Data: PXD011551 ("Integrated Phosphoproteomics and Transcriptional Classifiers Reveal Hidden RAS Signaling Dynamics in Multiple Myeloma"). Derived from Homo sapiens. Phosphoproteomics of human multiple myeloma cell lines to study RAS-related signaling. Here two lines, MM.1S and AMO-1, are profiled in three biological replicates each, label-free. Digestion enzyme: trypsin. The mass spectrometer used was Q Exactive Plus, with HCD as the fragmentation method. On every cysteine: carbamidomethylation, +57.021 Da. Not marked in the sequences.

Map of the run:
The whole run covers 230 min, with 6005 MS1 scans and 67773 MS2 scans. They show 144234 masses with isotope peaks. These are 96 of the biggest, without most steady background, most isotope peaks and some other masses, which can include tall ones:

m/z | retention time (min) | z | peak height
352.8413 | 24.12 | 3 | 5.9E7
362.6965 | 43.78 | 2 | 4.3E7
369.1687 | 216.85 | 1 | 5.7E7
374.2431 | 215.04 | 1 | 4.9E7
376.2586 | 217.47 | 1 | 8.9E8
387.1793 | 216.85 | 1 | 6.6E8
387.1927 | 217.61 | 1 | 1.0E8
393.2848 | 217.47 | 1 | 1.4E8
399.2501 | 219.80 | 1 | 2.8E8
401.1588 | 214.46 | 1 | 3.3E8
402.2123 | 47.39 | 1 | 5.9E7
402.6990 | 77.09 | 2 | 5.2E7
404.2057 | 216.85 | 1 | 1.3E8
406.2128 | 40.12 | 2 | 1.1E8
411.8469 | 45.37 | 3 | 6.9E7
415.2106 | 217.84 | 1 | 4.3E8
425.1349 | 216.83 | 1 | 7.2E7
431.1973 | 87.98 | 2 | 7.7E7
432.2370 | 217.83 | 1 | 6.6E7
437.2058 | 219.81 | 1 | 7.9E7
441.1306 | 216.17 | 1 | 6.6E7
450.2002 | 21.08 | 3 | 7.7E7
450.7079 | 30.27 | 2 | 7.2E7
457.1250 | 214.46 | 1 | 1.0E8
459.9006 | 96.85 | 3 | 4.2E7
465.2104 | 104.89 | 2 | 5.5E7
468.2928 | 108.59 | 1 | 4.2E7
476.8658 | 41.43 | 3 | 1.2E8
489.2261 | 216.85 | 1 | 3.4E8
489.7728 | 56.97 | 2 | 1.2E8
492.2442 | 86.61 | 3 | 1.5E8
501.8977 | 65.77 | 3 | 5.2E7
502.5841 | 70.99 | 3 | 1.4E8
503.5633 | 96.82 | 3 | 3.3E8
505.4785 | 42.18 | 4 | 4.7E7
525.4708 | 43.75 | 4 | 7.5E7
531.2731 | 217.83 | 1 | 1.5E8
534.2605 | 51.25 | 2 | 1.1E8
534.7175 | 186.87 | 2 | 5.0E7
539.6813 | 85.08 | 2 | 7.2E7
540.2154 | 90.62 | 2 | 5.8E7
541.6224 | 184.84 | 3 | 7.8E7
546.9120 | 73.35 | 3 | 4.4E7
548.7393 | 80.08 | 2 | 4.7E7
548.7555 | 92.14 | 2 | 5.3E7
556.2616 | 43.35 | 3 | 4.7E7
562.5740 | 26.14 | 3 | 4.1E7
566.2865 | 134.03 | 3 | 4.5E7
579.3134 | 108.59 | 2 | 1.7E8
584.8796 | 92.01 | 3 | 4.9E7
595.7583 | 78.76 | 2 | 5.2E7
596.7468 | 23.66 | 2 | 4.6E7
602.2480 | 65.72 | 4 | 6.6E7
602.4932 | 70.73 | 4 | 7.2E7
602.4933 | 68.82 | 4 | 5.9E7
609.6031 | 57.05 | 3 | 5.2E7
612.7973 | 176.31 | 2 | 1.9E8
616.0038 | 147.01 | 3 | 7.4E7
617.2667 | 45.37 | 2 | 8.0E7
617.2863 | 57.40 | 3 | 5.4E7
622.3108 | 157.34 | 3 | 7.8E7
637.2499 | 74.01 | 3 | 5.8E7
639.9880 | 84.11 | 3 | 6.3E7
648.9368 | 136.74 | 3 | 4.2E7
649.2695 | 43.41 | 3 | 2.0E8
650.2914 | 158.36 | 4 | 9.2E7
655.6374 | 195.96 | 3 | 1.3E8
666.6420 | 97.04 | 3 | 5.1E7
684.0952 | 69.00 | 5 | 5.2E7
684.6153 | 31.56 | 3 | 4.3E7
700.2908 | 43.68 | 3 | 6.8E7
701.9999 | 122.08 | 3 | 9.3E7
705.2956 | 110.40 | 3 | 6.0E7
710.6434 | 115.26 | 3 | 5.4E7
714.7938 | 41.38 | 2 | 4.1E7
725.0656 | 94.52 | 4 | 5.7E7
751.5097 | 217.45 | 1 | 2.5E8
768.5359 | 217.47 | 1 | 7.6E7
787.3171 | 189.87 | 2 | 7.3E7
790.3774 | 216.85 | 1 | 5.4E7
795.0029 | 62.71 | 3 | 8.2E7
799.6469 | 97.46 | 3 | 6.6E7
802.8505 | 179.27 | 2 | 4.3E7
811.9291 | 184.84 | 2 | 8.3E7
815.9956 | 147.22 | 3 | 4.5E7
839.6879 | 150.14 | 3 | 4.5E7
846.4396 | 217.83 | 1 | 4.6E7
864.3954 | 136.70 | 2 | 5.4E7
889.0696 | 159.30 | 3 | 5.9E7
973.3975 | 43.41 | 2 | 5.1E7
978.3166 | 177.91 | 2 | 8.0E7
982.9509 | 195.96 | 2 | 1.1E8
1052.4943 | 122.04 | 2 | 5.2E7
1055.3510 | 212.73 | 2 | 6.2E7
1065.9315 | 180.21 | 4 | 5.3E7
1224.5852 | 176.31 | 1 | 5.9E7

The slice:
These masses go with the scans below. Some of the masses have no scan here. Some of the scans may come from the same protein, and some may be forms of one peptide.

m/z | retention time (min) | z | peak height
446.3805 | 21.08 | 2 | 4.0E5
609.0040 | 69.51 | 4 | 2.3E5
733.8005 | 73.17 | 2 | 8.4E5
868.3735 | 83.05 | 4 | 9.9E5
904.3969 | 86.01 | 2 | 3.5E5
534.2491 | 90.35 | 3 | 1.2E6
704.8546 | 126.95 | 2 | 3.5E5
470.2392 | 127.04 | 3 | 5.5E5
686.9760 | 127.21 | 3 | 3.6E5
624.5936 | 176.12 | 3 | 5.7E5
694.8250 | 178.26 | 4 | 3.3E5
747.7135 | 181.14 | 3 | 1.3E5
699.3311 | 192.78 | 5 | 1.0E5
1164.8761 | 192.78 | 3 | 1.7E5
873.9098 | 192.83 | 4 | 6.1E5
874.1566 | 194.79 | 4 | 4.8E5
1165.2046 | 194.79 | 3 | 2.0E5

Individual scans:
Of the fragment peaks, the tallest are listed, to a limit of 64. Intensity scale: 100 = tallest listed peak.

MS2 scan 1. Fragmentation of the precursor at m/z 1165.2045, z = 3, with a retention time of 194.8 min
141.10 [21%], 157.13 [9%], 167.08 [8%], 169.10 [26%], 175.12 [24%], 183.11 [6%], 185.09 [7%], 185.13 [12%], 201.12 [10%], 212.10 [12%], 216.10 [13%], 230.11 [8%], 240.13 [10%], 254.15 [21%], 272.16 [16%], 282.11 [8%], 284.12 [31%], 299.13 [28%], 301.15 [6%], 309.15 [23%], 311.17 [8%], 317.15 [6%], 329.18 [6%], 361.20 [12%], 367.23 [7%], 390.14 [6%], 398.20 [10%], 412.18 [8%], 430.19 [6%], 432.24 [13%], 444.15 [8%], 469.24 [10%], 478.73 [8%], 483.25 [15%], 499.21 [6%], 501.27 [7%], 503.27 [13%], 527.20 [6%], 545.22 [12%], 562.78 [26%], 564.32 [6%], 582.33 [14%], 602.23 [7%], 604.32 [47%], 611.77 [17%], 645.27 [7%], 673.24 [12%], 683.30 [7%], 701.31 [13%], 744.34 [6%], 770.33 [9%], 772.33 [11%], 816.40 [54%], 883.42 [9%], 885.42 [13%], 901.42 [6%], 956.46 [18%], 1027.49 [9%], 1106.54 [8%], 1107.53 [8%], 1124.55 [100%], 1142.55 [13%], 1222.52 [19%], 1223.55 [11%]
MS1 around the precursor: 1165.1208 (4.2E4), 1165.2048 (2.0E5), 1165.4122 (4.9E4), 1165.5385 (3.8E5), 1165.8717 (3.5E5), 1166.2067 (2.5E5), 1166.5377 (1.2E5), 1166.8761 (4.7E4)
Interpretation: ALSQTVPSSGTNGVSLPADCTGAVPAAS[+79.9663]PDTAAWR with an M+1 precursor
Certainty: 90%
Source protein: Ran-binding protein 3 (RANBP3, Q9H6Z4)
Identified fragments: 141.10 -> int(PA-CO), 157.13 -> a2, 167.08 -> int(PS-H2O), 169.10 -> int(PA), 175.12 -> y1, 183.11 -> int(LS-H2O), 185.09 -> int(PS), 185.13 -> b2, 201.12 -> int(LS), 212.10 -> int(QT-H2O), 216.10 -> int(SQ), 230.11 -> int(QT), 240.13 -> int(PAA), 254.15 -> b3-H2O, 272.16 -> b3, 284.12 -> int(PAD), 299.13 -> int(SQT-H2O), 311.17 -> int(LSQ-H2O), 317.15 -> int(SQT), 329.18 -> int(LSQ), 361.20 -> y2, 390.14 -> int(CTGA), 430.19 -> int(PSSGT), 432.24 -> y3, 444.15 -> int(PADC), 478.73 -> y9-H3PO4²⁺, 483.25 -> b5-H2O, 501.27 -> b5, 503.27 -> y4, 562.78 -> y11-H3PO4²⁺, 582.33 -> b6-H2O, 604.32 -> y5, 611.77 -> y11²⁺, 816.40 -> y7, 885.42 -> y8-H3PO4, 956.46 -> y9-H3PO4, 1027.49 -> y10-H3PO4, 1124.55 -> y11-H3PO4, 1222.52 -> y11, 1223.55 -> y24-H2O²⁺

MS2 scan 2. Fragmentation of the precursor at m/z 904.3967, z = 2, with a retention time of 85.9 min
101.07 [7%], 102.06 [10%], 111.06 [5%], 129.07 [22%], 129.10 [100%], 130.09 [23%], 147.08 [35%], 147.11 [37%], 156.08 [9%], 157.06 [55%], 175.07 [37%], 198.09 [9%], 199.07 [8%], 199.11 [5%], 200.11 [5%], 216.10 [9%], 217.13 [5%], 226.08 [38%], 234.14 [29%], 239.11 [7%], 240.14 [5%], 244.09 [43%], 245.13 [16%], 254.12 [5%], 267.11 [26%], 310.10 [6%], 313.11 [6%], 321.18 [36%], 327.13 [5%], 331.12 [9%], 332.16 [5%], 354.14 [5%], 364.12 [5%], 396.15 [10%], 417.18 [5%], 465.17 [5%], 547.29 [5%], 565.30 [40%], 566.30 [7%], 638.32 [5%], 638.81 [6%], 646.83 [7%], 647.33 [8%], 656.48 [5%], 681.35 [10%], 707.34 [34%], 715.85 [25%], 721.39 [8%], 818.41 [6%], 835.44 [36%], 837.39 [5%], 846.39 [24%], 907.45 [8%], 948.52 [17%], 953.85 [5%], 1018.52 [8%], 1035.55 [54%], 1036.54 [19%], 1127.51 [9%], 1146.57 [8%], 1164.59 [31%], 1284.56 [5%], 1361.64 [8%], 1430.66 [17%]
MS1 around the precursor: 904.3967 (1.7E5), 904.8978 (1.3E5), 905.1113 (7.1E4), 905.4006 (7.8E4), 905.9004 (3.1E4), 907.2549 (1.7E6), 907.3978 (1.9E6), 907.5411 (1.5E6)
Interpretation: SSSSS[+79.9663]QESLNRPFSSK
Certainty: 75%
Runners-up: SSS[+79.9663]SSQESLNRPFSSK [10%]; SSSS[+79.9663]SQESLNRPFSSK [10%]
These differ only in where the modification sits.
Source protein: CLIP-associating protein 2 (CLASP2, O75122)
Identified fragments under the best match: 101.07 -> imm(Q), 102.06 -> imm(E), 129.10 -> y1-H2O, 130.09 -> y1-NH3, 147.08 -> a2, 147.11 -> y1, 157.06 -> b2-H2O, 175.07 -> b2, 217.13 -> int(PF-CO), 234.14 -> y2, 244.09 -> b3-H2O, 245.13 -> int(PF), 321.18 -> y3, 331.12 -> b4-H2O, 332.16 -> int(PFS), 547.29 -> y5-H2O, 565.30 -> y5, 638.32 -> y11-NH3²⁺, 646.83 -> y11²⁺, 681.35 -> y12-H3PO4²⁺, 721.39 -> y6, 818.41 -> y7-NH3, 835.44 -> y7, 948.52 -> y8, 1018.52 -> y9-NH3, 1035.55 -> y9, 1146.57 -> y10-H2O, 1164.59 -> y10

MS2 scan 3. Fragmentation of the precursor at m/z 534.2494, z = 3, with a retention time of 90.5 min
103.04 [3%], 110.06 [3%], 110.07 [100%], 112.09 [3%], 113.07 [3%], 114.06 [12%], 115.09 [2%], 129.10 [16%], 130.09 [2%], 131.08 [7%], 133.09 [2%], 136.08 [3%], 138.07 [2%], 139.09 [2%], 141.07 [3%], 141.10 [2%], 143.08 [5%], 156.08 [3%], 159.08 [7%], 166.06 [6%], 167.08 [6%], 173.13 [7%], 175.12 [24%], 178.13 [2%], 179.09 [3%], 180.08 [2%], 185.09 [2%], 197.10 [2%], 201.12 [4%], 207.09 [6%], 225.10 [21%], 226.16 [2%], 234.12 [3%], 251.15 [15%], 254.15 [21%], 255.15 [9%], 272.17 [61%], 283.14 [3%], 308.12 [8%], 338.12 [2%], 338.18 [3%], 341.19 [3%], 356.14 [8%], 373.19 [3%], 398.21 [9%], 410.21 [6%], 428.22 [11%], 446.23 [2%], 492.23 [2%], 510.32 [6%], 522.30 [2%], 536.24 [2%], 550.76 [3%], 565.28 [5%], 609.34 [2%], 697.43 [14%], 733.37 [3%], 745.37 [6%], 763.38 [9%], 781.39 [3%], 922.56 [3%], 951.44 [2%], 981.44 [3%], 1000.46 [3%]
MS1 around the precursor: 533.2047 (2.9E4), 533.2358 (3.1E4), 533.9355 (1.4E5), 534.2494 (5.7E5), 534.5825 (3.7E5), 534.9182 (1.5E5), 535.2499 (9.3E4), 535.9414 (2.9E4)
Interpretation: ASLLHSMPTHSS[+79.9663]PR
Certainty: 95%
Source protein: CLIP-associating protein 2 (CLASP2, O75122)
Identified fragments: 110.07 -> imm(H), 112.09 -> imm(R-NH3), 131.08 -> a2, 141.07 -> b2-H2O, 159.08 -> b2, 173.13 -> int(SL-CO), 175.12 -> y1, 197.10 -> int(HS-CO), 201.12 -> int(SL), 207.09 -> int(HS-H2O), 225.10 -> int(HS), 251.15 -> int(LH), 254.15 -> b3-H2O, 255.15 -> y2-NH3, 272.17 -> y2, 283.14 -> y5-H3PO4²⁺, 338.18 -> int(LHS), 341.19 -> y3-H3PO4, 356.14 -> int(HSM), 410.21 -> b8-H2O²⁺, 428.22 -> y4-H3PO4, 522.30 -> b5, 565.28 -> y5-H3PO4, 609.34 -> b6, 763.38 -> y7-H3PO4

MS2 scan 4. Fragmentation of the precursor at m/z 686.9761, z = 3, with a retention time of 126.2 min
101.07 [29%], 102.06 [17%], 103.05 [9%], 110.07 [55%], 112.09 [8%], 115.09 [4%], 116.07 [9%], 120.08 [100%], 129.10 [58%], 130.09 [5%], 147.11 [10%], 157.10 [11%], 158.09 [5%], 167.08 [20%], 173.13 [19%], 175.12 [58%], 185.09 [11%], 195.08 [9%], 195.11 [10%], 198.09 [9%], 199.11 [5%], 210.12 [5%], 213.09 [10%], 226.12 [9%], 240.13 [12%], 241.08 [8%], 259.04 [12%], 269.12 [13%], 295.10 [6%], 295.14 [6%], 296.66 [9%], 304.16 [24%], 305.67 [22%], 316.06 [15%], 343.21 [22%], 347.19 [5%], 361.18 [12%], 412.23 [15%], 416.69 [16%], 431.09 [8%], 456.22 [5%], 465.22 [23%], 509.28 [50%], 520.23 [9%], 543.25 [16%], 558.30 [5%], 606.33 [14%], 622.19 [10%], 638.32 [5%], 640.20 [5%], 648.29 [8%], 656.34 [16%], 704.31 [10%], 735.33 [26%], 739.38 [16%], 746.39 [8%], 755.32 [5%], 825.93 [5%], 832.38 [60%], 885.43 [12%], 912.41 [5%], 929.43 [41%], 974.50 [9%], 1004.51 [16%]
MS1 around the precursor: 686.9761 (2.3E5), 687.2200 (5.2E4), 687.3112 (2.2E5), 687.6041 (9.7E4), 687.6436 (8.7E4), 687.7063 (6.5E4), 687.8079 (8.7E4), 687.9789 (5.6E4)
Interpretation: ERTSS[+79.9663]LTQFPPSQSEER
Certainty: 40%
Runners-up: ERTSSLT[+79.9663]QFPPSQSEER [25%]; ERTS[+79.9663]SLTQFPPSQSEER [25%]; ERT[+79.9663]SSLTQFPPSQSEER [10%]
These differ only in where the modification sits.
Source protein: Ran-binding protein 3 (RANBP3, Q9H6Z4)
Identified fragments under the best match: 101.07 -> imm(Q), 102.06 -> a1, 112.09 -> imm(R-NH3), 120.08 -> imm(F), 157.10 -> int(PS-CO), 158.09 -> y1-NH3, 167.08 -> int(PS-H2O), 175.12 -> y1, 185.09 -> int(PS), 195.11 -> int(PP), 269.12 -> b2-NH3, 304.16 -> y2, 416.69 -> y7²⁺, 456.22 -> b4-H2O, 465.22 -> y8²⁺, 520.23 -> y4, 543.25 -> b5-H3PO4, 648.29 -> y5, 656.34 -> b6-H3PO4, 735.33 -> y6, 832.38 -> y7, 885.43 -> b8-H3PO4, 912.41 -> y8-NH3, 929.43 -> y8

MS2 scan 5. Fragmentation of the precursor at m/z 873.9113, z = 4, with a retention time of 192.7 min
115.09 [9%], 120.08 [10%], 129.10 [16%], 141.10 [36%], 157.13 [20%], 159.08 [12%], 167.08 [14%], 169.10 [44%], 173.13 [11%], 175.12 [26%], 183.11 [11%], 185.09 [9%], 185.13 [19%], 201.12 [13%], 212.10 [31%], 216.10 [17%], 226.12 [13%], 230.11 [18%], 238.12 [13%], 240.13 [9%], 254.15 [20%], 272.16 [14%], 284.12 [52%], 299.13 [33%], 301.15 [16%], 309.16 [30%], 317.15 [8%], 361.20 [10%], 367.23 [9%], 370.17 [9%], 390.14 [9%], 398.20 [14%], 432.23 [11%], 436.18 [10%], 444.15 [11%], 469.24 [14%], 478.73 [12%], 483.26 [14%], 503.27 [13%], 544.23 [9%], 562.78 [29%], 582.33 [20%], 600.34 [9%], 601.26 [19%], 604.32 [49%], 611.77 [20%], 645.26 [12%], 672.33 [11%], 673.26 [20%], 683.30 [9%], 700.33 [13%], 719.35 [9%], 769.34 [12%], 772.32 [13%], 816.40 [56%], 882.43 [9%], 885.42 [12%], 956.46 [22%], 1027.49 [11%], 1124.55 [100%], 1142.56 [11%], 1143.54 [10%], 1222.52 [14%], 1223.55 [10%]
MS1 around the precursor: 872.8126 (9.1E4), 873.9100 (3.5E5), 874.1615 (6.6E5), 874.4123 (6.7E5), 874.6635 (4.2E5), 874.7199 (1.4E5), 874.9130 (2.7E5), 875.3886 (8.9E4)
Interpretation: ALSQTVPSSGTNGVSLPADCTGAVPAAS[+79.9663]PDTAAWR
Certainty: 90%
Source protein: Ran-binding protein 3 (RANBP3, Q9H6Z4)
Identified fragments: 141.10 -> int(PA-CO), 157.13 -> a2, 159.08 -> int(GT), 167.08 -> int(PS-H2O), 169.10 -> int(PA), 173.13 -> int(LS-CO), 175.12 -> y1, 183.11 -> int(LS-H2O), 185.09 -> int(PS), 185.13 -> b2, 201.12 -> int(LS), 212.10 -> int(QT-H2O), 216.10 -> int(SQ), 230.11 -> int(QT), 240.13 -> int(PAA), 254.15 -> b3-H2O, 272.16 -> b3, 284.12 -> int(PAD), 299.13 -> int(SQT-H2O), 317.15 -> int(SQT), 361.20 -> y2, 390.14 -> int(CTGA), 432.23 -> y3, 444.15 -> int(PADC), 478.73 -> y9-H3PO4²⁺, 483.26 -> b5-H2O, 503.27 -> y4, 544.23 -> int(PSSGTN), 562.78 -> y11-H3PO4²⁺, 582.33 -> b6-H2O, 600.34 -> b6, 604.32 -> y5, 611.77 -> y11²⁺, 719.35 -> y6, 816.40 -> y7, 885.42 -> y8-H3PO4, 956.46 -> y9-H3PO4, 1027.49 -> y10-H3PO4, 1124.55 -> y11-H3PO4, 1222.52 -> y11, 1223.55 -> y24-H2O²⁺

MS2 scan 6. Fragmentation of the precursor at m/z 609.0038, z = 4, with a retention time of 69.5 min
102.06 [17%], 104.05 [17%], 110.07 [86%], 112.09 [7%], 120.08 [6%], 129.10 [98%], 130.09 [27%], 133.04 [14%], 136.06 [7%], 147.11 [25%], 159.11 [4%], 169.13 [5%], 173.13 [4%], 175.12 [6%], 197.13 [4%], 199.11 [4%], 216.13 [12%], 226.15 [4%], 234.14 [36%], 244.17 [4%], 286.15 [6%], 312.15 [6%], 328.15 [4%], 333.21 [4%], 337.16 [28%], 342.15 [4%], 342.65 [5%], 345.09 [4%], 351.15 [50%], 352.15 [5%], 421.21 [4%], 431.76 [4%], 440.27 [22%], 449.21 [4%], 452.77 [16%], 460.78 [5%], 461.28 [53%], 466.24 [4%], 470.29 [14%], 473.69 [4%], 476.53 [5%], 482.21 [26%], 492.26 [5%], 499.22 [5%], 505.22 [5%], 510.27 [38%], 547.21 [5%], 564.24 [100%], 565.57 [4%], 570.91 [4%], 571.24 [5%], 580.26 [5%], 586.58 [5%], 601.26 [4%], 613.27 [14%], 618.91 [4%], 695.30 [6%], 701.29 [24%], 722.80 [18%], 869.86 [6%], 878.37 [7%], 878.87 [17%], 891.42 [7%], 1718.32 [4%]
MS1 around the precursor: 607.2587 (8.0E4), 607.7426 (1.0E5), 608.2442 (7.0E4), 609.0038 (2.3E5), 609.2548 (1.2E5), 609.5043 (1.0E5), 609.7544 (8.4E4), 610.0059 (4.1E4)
Interpretation: REYDHMNGSRES[+79.9663]PVDCSVSK
Certainty: 80%
Runners-up: REYDHMNGS[+79.9663]RESPVDCSVSK [20%]
These differ only in where the modification sits.
Source protein: Friend leukemia integration 1 transcription factor (FLI1, Q01543)
Identified fragments under the best match: 102.06 -> imm(E), 104.05 -> imm(M), 110.07 -> imm(H), 112.09 -> imm(R-NH3), 129.10 -> y1-H2O, 130.09 -> y1-NH3, 133.04 -> imm(C(cam)), 147.11 -> y1, 169.13 -> int(PV-CO), 197.13 -> int(PV), 216.13 -> y2-H2O, 234.14 -> y2, 286.15 -> b2, 312.15 -> int(PVD), 333.21 -> y3, 342.15 -> b5-H2O²⁺, 342.65 -> b5-NH3²⁺, 351.15 -> b5²⁺, 421.21 -> a3, 449.21 -> b3, 473.69 -> b7²⁺, 547.21 -> b13³⁺, 564.24 -> b4, 695.30 -> y6, 701.29 -> b5, 722.80 -> b12-H3PO4²⁺, 869.86 -> b14²⁺, 878.37 -> b15-H3PO4²⁺, 891.42 -> y8

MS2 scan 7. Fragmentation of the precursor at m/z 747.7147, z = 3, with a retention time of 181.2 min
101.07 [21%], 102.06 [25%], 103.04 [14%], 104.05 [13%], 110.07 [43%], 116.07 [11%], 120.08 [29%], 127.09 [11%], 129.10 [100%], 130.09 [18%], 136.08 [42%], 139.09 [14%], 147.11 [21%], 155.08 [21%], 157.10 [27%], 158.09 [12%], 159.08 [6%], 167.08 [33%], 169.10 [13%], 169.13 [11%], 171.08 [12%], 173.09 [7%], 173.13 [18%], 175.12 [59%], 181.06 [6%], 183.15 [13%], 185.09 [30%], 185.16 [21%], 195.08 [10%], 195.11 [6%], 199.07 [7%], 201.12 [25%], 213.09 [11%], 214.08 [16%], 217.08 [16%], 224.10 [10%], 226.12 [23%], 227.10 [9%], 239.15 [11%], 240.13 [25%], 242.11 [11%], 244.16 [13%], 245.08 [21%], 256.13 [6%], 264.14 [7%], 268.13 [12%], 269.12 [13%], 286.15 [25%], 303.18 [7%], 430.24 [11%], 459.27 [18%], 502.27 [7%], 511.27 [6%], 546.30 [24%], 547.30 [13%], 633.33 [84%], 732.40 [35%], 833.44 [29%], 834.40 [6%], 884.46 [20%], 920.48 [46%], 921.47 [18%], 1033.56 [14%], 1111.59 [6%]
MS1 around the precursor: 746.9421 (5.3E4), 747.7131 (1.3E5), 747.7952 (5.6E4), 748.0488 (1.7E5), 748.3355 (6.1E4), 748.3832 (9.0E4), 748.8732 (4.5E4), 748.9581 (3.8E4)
Interpretation: SGS[+79.9663]PGRVLTTTALSTVSSGVQR
Certainty: 70%
Runners-up: S[+79.9663]GSPGRVLTTTALSTVSSGVQR [25%]
These differ only in where the modification sits.
Source protein: CLIP-associating protein 2 (CLASP2, O75122)
Identified fragments under the best match: 101.07 -> imm(Q), 158.09 -> y1-NH3, 175.12 -> y1, 214.08 -> b3-H3PO4, 286.15 -> y2-NH3, 303.18 -> y2, 459.27 -> y4, 546.30 -> y5, 633.33 -> y6, 732.40 -> y7, 833.44 -> y8, 834.40 -> b8, 920.48 -> y9, 1033.56 -> y10

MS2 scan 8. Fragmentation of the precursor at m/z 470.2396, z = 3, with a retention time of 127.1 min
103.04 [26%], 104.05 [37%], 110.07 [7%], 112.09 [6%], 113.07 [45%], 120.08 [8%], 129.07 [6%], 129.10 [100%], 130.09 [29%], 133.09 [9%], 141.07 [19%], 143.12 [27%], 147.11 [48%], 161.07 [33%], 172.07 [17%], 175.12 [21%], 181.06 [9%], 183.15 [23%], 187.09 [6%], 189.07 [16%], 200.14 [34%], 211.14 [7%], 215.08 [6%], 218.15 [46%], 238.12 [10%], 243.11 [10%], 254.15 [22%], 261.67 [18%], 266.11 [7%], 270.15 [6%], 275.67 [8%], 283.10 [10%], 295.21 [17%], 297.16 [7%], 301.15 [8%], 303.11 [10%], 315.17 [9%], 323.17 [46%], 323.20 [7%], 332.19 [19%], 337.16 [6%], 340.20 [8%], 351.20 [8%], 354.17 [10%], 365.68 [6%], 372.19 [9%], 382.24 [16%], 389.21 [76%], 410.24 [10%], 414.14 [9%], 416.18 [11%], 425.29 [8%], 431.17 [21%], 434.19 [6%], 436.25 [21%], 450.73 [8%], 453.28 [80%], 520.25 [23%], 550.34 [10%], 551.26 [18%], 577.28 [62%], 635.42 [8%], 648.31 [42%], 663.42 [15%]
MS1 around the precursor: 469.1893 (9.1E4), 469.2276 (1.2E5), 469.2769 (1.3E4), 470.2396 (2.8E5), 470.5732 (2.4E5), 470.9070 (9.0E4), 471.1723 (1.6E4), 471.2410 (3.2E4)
Interpretation: AKLS[+79.9663]APLAGMGNAK
Certainty: 99%
Source protein: CLIP-associating protein 2 (CLASP2, O75122)
Identified fragments: 104.05 -> imm(M), 129.07 -> int(AG), 129.10 -> y1-H2O, 130.09 -> y1-NH3, 147.11 -> y1, 161.07 -> int(GM-CO), 172.07 -> int(GN), 183.15 -> int(PL-CO), 189.07 -> int(GM), 200.14 -> b2, 211.14 -> int(PL), 218.15 -> y2, 243.11 -> int(GNA), 275.67 -> b6-H3PO4²⁺, 295.21 -> b3-H2O, 303.11 -> int(MGN), 315.17 -> y3-NH3, 332.19 -> y3, 372.19 -> y4-NH3, 382.24 -> b4-H3PO4, 389.21 -> y4, 453.28 -> b5-H3PO4, 520.25 -> y5, 550.34 -> b6-H3PO4, 551.26 -> b5, 577.28 -> y6, 648.31 -> b6, 663.42 -> b7-H3PO4

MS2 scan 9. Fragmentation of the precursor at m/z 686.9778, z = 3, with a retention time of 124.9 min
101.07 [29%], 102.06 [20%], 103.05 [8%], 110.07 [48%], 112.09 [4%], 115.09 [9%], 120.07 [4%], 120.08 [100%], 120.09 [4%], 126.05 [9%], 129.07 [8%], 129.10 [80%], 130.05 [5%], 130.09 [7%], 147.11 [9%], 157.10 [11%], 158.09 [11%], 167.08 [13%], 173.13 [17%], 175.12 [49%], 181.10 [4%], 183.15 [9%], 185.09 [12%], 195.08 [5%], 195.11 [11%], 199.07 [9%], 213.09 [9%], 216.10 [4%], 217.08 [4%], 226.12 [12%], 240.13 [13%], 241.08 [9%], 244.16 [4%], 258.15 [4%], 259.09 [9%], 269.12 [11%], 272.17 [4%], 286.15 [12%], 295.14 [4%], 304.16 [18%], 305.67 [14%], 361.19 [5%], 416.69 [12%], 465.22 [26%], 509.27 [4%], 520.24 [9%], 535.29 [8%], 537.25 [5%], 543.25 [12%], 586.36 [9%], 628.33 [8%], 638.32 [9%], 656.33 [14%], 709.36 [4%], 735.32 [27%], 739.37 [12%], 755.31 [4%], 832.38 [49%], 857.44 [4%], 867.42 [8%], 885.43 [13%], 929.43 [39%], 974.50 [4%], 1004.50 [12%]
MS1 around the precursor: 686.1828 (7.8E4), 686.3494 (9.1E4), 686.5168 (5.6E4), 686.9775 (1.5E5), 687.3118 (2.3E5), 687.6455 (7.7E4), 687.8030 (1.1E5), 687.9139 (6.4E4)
Interpretation: ERTSS[+79.9663]LTQFPPSQSEER
Certainty: 35%
Runners-up: ERTS[+79.9663]SLTQFPPSQSEER [30%]; ERTSSLT[+79.9663]QFPPSQSEER [25%]; ERT[+79.9663]SSLTQFPPSQSEER [15%]
These differ only in where the modification sits.
Source protein: Ran-binding protein 3 (RANBP3, Q9H6Z4)
Identified fragments under the best match: 101.07 -> imm(Q), 102.06 -> a1, 112.09 -> imm(R-NH3), 120.08 -> imm(F), 157.10 -> int(PS-CO), 158.09 -> y1-NH3, 167.08 -> int(PS-H2O), 175.12 -> y1, 185.09 -> int(PS), 195.11 -> int(PP), 199.07 -> int(SE-H2O), 216.10 -> int(SQ), 217.08 -> int(SE), 241.08 -> int(EE-H2O), 259.09 -> int(EE), 269.12 -> b2-NH3, 286.15 -> b2, 304.16 -> y2, 416.69 -> y7²⁺, 465.22 -> y8²⁺, 520.24 -> y4, 543.25 -> b5-H3PO4, 656.33 -> b6-H3PO4, 735.32 -> y6, 832.38 -> y7, 885.43 -> b8-H3PO4, 929.43 -> y8

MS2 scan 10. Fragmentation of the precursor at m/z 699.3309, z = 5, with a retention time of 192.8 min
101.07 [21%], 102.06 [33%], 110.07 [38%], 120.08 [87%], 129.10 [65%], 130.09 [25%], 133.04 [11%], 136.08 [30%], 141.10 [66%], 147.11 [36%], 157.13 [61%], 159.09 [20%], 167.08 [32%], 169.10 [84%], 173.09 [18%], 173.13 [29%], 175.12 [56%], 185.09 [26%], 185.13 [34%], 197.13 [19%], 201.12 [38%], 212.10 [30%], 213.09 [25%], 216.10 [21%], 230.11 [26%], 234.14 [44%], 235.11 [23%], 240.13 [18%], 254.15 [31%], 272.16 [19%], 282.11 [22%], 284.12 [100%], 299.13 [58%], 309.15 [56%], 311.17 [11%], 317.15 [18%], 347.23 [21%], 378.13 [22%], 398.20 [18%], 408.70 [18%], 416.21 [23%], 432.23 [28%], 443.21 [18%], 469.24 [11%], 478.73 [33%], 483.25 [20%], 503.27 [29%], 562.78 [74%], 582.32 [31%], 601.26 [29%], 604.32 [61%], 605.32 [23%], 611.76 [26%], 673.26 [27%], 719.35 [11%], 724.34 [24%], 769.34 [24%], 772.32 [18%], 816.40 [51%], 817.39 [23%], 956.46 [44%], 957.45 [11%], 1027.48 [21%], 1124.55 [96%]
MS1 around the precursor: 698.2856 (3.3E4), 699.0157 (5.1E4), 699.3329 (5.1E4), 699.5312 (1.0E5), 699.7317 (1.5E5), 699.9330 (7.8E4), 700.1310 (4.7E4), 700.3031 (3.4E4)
Same neutral mass as scan 5, in a different charge state and at about the same time. Shared peaks include that scan's b3, y1, y3, y4, y5, y6, y7 and y11²⁺.
Interpretation: ALSQTVPSSGTNGVSLPADCTGAVPAAS[+79.9663]PDTAAWR
Certainty: 90%
Source protein: Ran-binding protein 3 (RANBP3, Q9H6Z4)
Identified fragments: 101.07 -> imm(Q), 133.04 -> imm(C(cam)), 157.13 -> a2, 159.09 -> imm(W), 175.12 -> y1, 185.13 -> b2, 212.10 -> int(TGA-H2O), 230.11 -> int(TGA), 240.13 -> int(PAA), 254.15 -> b3-H2O, 272.16 -> b3, 284.12 -> int(PAD), 299.13 -> int(SQT-H2O), 317.15 -> int(SQT), 408.70 -> y7²⁺, 416.21 -> int(SQTV), 432.23 -> y3, 443.21 -> y8-H3PO4²⁺, 478.73 -> y9-H3PO4²⁺, 483.25 -> b5-H2O, 503.27 -> y4, 562.78 -> y11-H3PO4²⁺, 582.32 -> b6-H2O, 604.32 -> y5, 611.76 -> y11²⁺, 719.35 -> y6, 816.40 -> y7, 956.46 -> y9-H3PO4, 1124.55 -> y11-H3PO4

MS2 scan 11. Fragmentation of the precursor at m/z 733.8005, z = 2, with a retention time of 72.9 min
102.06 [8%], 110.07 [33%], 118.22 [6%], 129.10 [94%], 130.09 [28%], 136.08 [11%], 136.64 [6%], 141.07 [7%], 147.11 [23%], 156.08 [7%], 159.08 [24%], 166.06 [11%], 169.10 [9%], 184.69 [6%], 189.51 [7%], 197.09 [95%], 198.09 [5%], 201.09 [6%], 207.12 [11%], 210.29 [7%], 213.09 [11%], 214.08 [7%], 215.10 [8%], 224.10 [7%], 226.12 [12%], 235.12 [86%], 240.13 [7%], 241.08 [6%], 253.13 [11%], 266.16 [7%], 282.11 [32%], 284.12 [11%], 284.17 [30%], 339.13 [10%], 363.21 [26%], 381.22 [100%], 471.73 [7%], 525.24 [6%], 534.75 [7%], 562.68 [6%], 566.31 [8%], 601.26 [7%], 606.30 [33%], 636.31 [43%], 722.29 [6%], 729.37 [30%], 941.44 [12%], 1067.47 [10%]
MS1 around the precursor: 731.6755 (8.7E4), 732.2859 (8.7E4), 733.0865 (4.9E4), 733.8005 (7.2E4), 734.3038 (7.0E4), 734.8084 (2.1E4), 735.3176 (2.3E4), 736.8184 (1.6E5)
Interpretation: [+42.0106]-TASGS[+79.9663]PDYGQPHK
Certainty: 80%
Runners-up: [+42.0106]-TAS[+79.9663]GSPDYGQPHK [15%]
These differ only in where the modification sits.
Source protein: Friend leukemia integration 1 transcription factor (FLI1, Q01543)
Identified fragments under the best match: 110.07 -> imm(H), 129.10 -> y1-H2O, 130.09 -> y1-NH3, 136.08 -> imm(Y), 141.07 -> int(AS-H2O), 147.11 -> y1, 159.08 -> int(AS), 197.09 -> b2-H2O, 207.12 -> int(PH-CO), 213.09 -> int(PD), 215.10 -> b2, 226.12 -> int(QP), 235.12 -> int(PH), 266.16 -> y2-H2O, 284.12 -> b3-H2O, 284.17 -> y2, 363.21 -> y3-H2O, 381.22 -> y3, 566.31 -> y5, 729.37 -> y6, 941.44 -> y8

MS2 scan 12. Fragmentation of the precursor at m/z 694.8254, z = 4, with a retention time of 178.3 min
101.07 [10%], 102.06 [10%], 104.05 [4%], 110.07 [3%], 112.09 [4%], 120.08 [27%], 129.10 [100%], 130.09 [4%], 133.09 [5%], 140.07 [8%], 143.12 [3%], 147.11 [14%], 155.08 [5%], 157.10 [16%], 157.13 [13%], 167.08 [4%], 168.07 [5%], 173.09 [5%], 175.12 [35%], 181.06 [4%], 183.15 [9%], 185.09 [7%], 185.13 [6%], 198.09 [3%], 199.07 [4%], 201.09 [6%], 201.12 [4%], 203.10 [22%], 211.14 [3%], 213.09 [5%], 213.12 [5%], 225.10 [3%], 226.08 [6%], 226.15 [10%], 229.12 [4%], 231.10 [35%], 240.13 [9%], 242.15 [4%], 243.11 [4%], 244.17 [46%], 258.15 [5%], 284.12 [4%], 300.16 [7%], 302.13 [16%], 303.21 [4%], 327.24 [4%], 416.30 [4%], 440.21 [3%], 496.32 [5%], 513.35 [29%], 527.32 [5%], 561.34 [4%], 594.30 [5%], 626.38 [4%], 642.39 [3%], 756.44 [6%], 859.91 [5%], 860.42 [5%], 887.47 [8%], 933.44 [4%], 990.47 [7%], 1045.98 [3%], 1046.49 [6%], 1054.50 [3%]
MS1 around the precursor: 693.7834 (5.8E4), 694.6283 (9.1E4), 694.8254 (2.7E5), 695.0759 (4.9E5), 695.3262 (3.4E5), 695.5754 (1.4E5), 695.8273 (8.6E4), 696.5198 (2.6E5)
Interpretation: GVTEAIQNFS[+79.9663]FRSQEDMNEPLKR
Certainty: 55%
Runners-up: GVTEAIQNFSFRS[+79.9663]QEDMNEPLKR [40%]
These differ only in where the modification sits.
Source protein: CLIP-associating protein 2 (CLASP2, O75122)
Identified fragments under the best match: 101.07 -> imm(Q), 102.06 -> imm(E), 104.05 -> imm(M), 112.09 -> imm(R-NH3), 120.08 -> imm(F), 129.10 -> a2, 157.10 -> b2, 157.13 -> int(AI-CO), 173.09 -> int(EA-CO), 175.12 -> y1, 183.15 -> int(PL-CO), 185.13 -> int(AI), 201.09 -> int(EA), 201.12 -> int(VT), 203.10 -> int(TE-CO), 211.14 -> int(PL), 213.09 -> int(TE-H2O), 231.10 -> int(TE), 240.13 -> b3-H2O, 242.15 -> int(IQ), 243.11 -> int(QN), 258.15 -> b3, 284.12 -> int(TEA-H2O), 302.13 -> int(TEA), 303.21 -> y2, 416.30 -> y3, 440.21 -> b5-H2O, 496.32 -> y4-NH3, 513.35 -> y4, 642.39 -> y5, 756.44 -> y6, 859.91 -> y14-H3PO4²⁺, 887.47 -> y7, 990.47 -> y16-H3PO4²⁺, 1054.50 -> y17-H3PO4²⁺

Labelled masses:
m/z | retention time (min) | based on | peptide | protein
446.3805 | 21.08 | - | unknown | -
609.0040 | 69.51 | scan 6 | REYDHMNGSRES[+79.9663]PVDCSVSK (site uncertain) | FLI1
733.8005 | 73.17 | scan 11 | [+42.0106]-TASGS[+79.9663]PDYGQPHK (site uncertain) | FLI1
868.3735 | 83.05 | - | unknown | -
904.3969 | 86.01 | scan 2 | SSSSS[+79.9663]QESLNRPFSSK (site uncertain) | CLASP2
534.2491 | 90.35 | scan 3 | ASLLHSMPTHSS[+79.9663]PR | CLASP2
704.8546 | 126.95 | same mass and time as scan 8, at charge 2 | AKLS[+79.9663]APLAGMGNAK | CLASP2
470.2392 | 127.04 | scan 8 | AKLS[+79.9663]APLAGMGNAK | CLASP2
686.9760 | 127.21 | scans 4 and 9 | ERTSS[+79.9663]LTQFPPSQSEER (site uncertain) | RANBP3
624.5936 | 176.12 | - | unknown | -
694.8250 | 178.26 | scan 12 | GVTEAIQNFS[+79.9663]FRSQEDMNEPLKR (site uncertain) | CLASP2
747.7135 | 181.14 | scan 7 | SGS[+79.9663]PGRVLTTTALSTVSSGVQR (site uncertain) | CLASP2
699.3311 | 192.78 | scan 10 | ALSQTVPSSGTNGVSLPADCTGAVPAAS[+79.9663]PDTAAWR | RANBP3
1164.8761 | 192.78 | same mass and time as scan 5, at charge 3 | ALSQTVPSSGTNGVSLPADCTGAVPAAS[+79.9663]PDTAAWR | RANBP3
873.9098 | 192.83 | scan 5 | ALSQTVPSSGTNGVSLPADCTGAVPAAS[+79.9663]PDTAAWR | RANBP3
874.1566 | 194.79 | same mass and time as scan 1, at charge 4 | ALSQTVPSSGTNGVSLPADCTGAVPAAS[+79.9663]PDTAAWR with an M+1 precursor | RANBP3
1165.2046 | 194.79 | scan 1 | ALSQTVPSSGTNGVSLPADCTGAVPAAS[+79.9663]PDTAAWR with an M+1 precursor | RANBP3

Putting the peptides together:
- Scans 1, 4, 5, 9 and 10: 2 peptides of Ran-binding protein 3 (RANBP3, Q9H6Z4). These scans cover residues 122-138 and 184-218 of its 567 residues.
- Scans 2, 3, 7, 8 and 12: 5 peptides of CLIP-associating protein 2 (CLASP2, O75122). These scans cover residues 323-338, 427-440, 461-482, 943-965 and 1002-1015 of its 1294 residues.
- Scans 6 and 11: 2 peptides of Friend leukemia integration 1 transcription factor (FLI1, Q01543). These scans cover residues 35-47 and 68-87 of its 452 residues.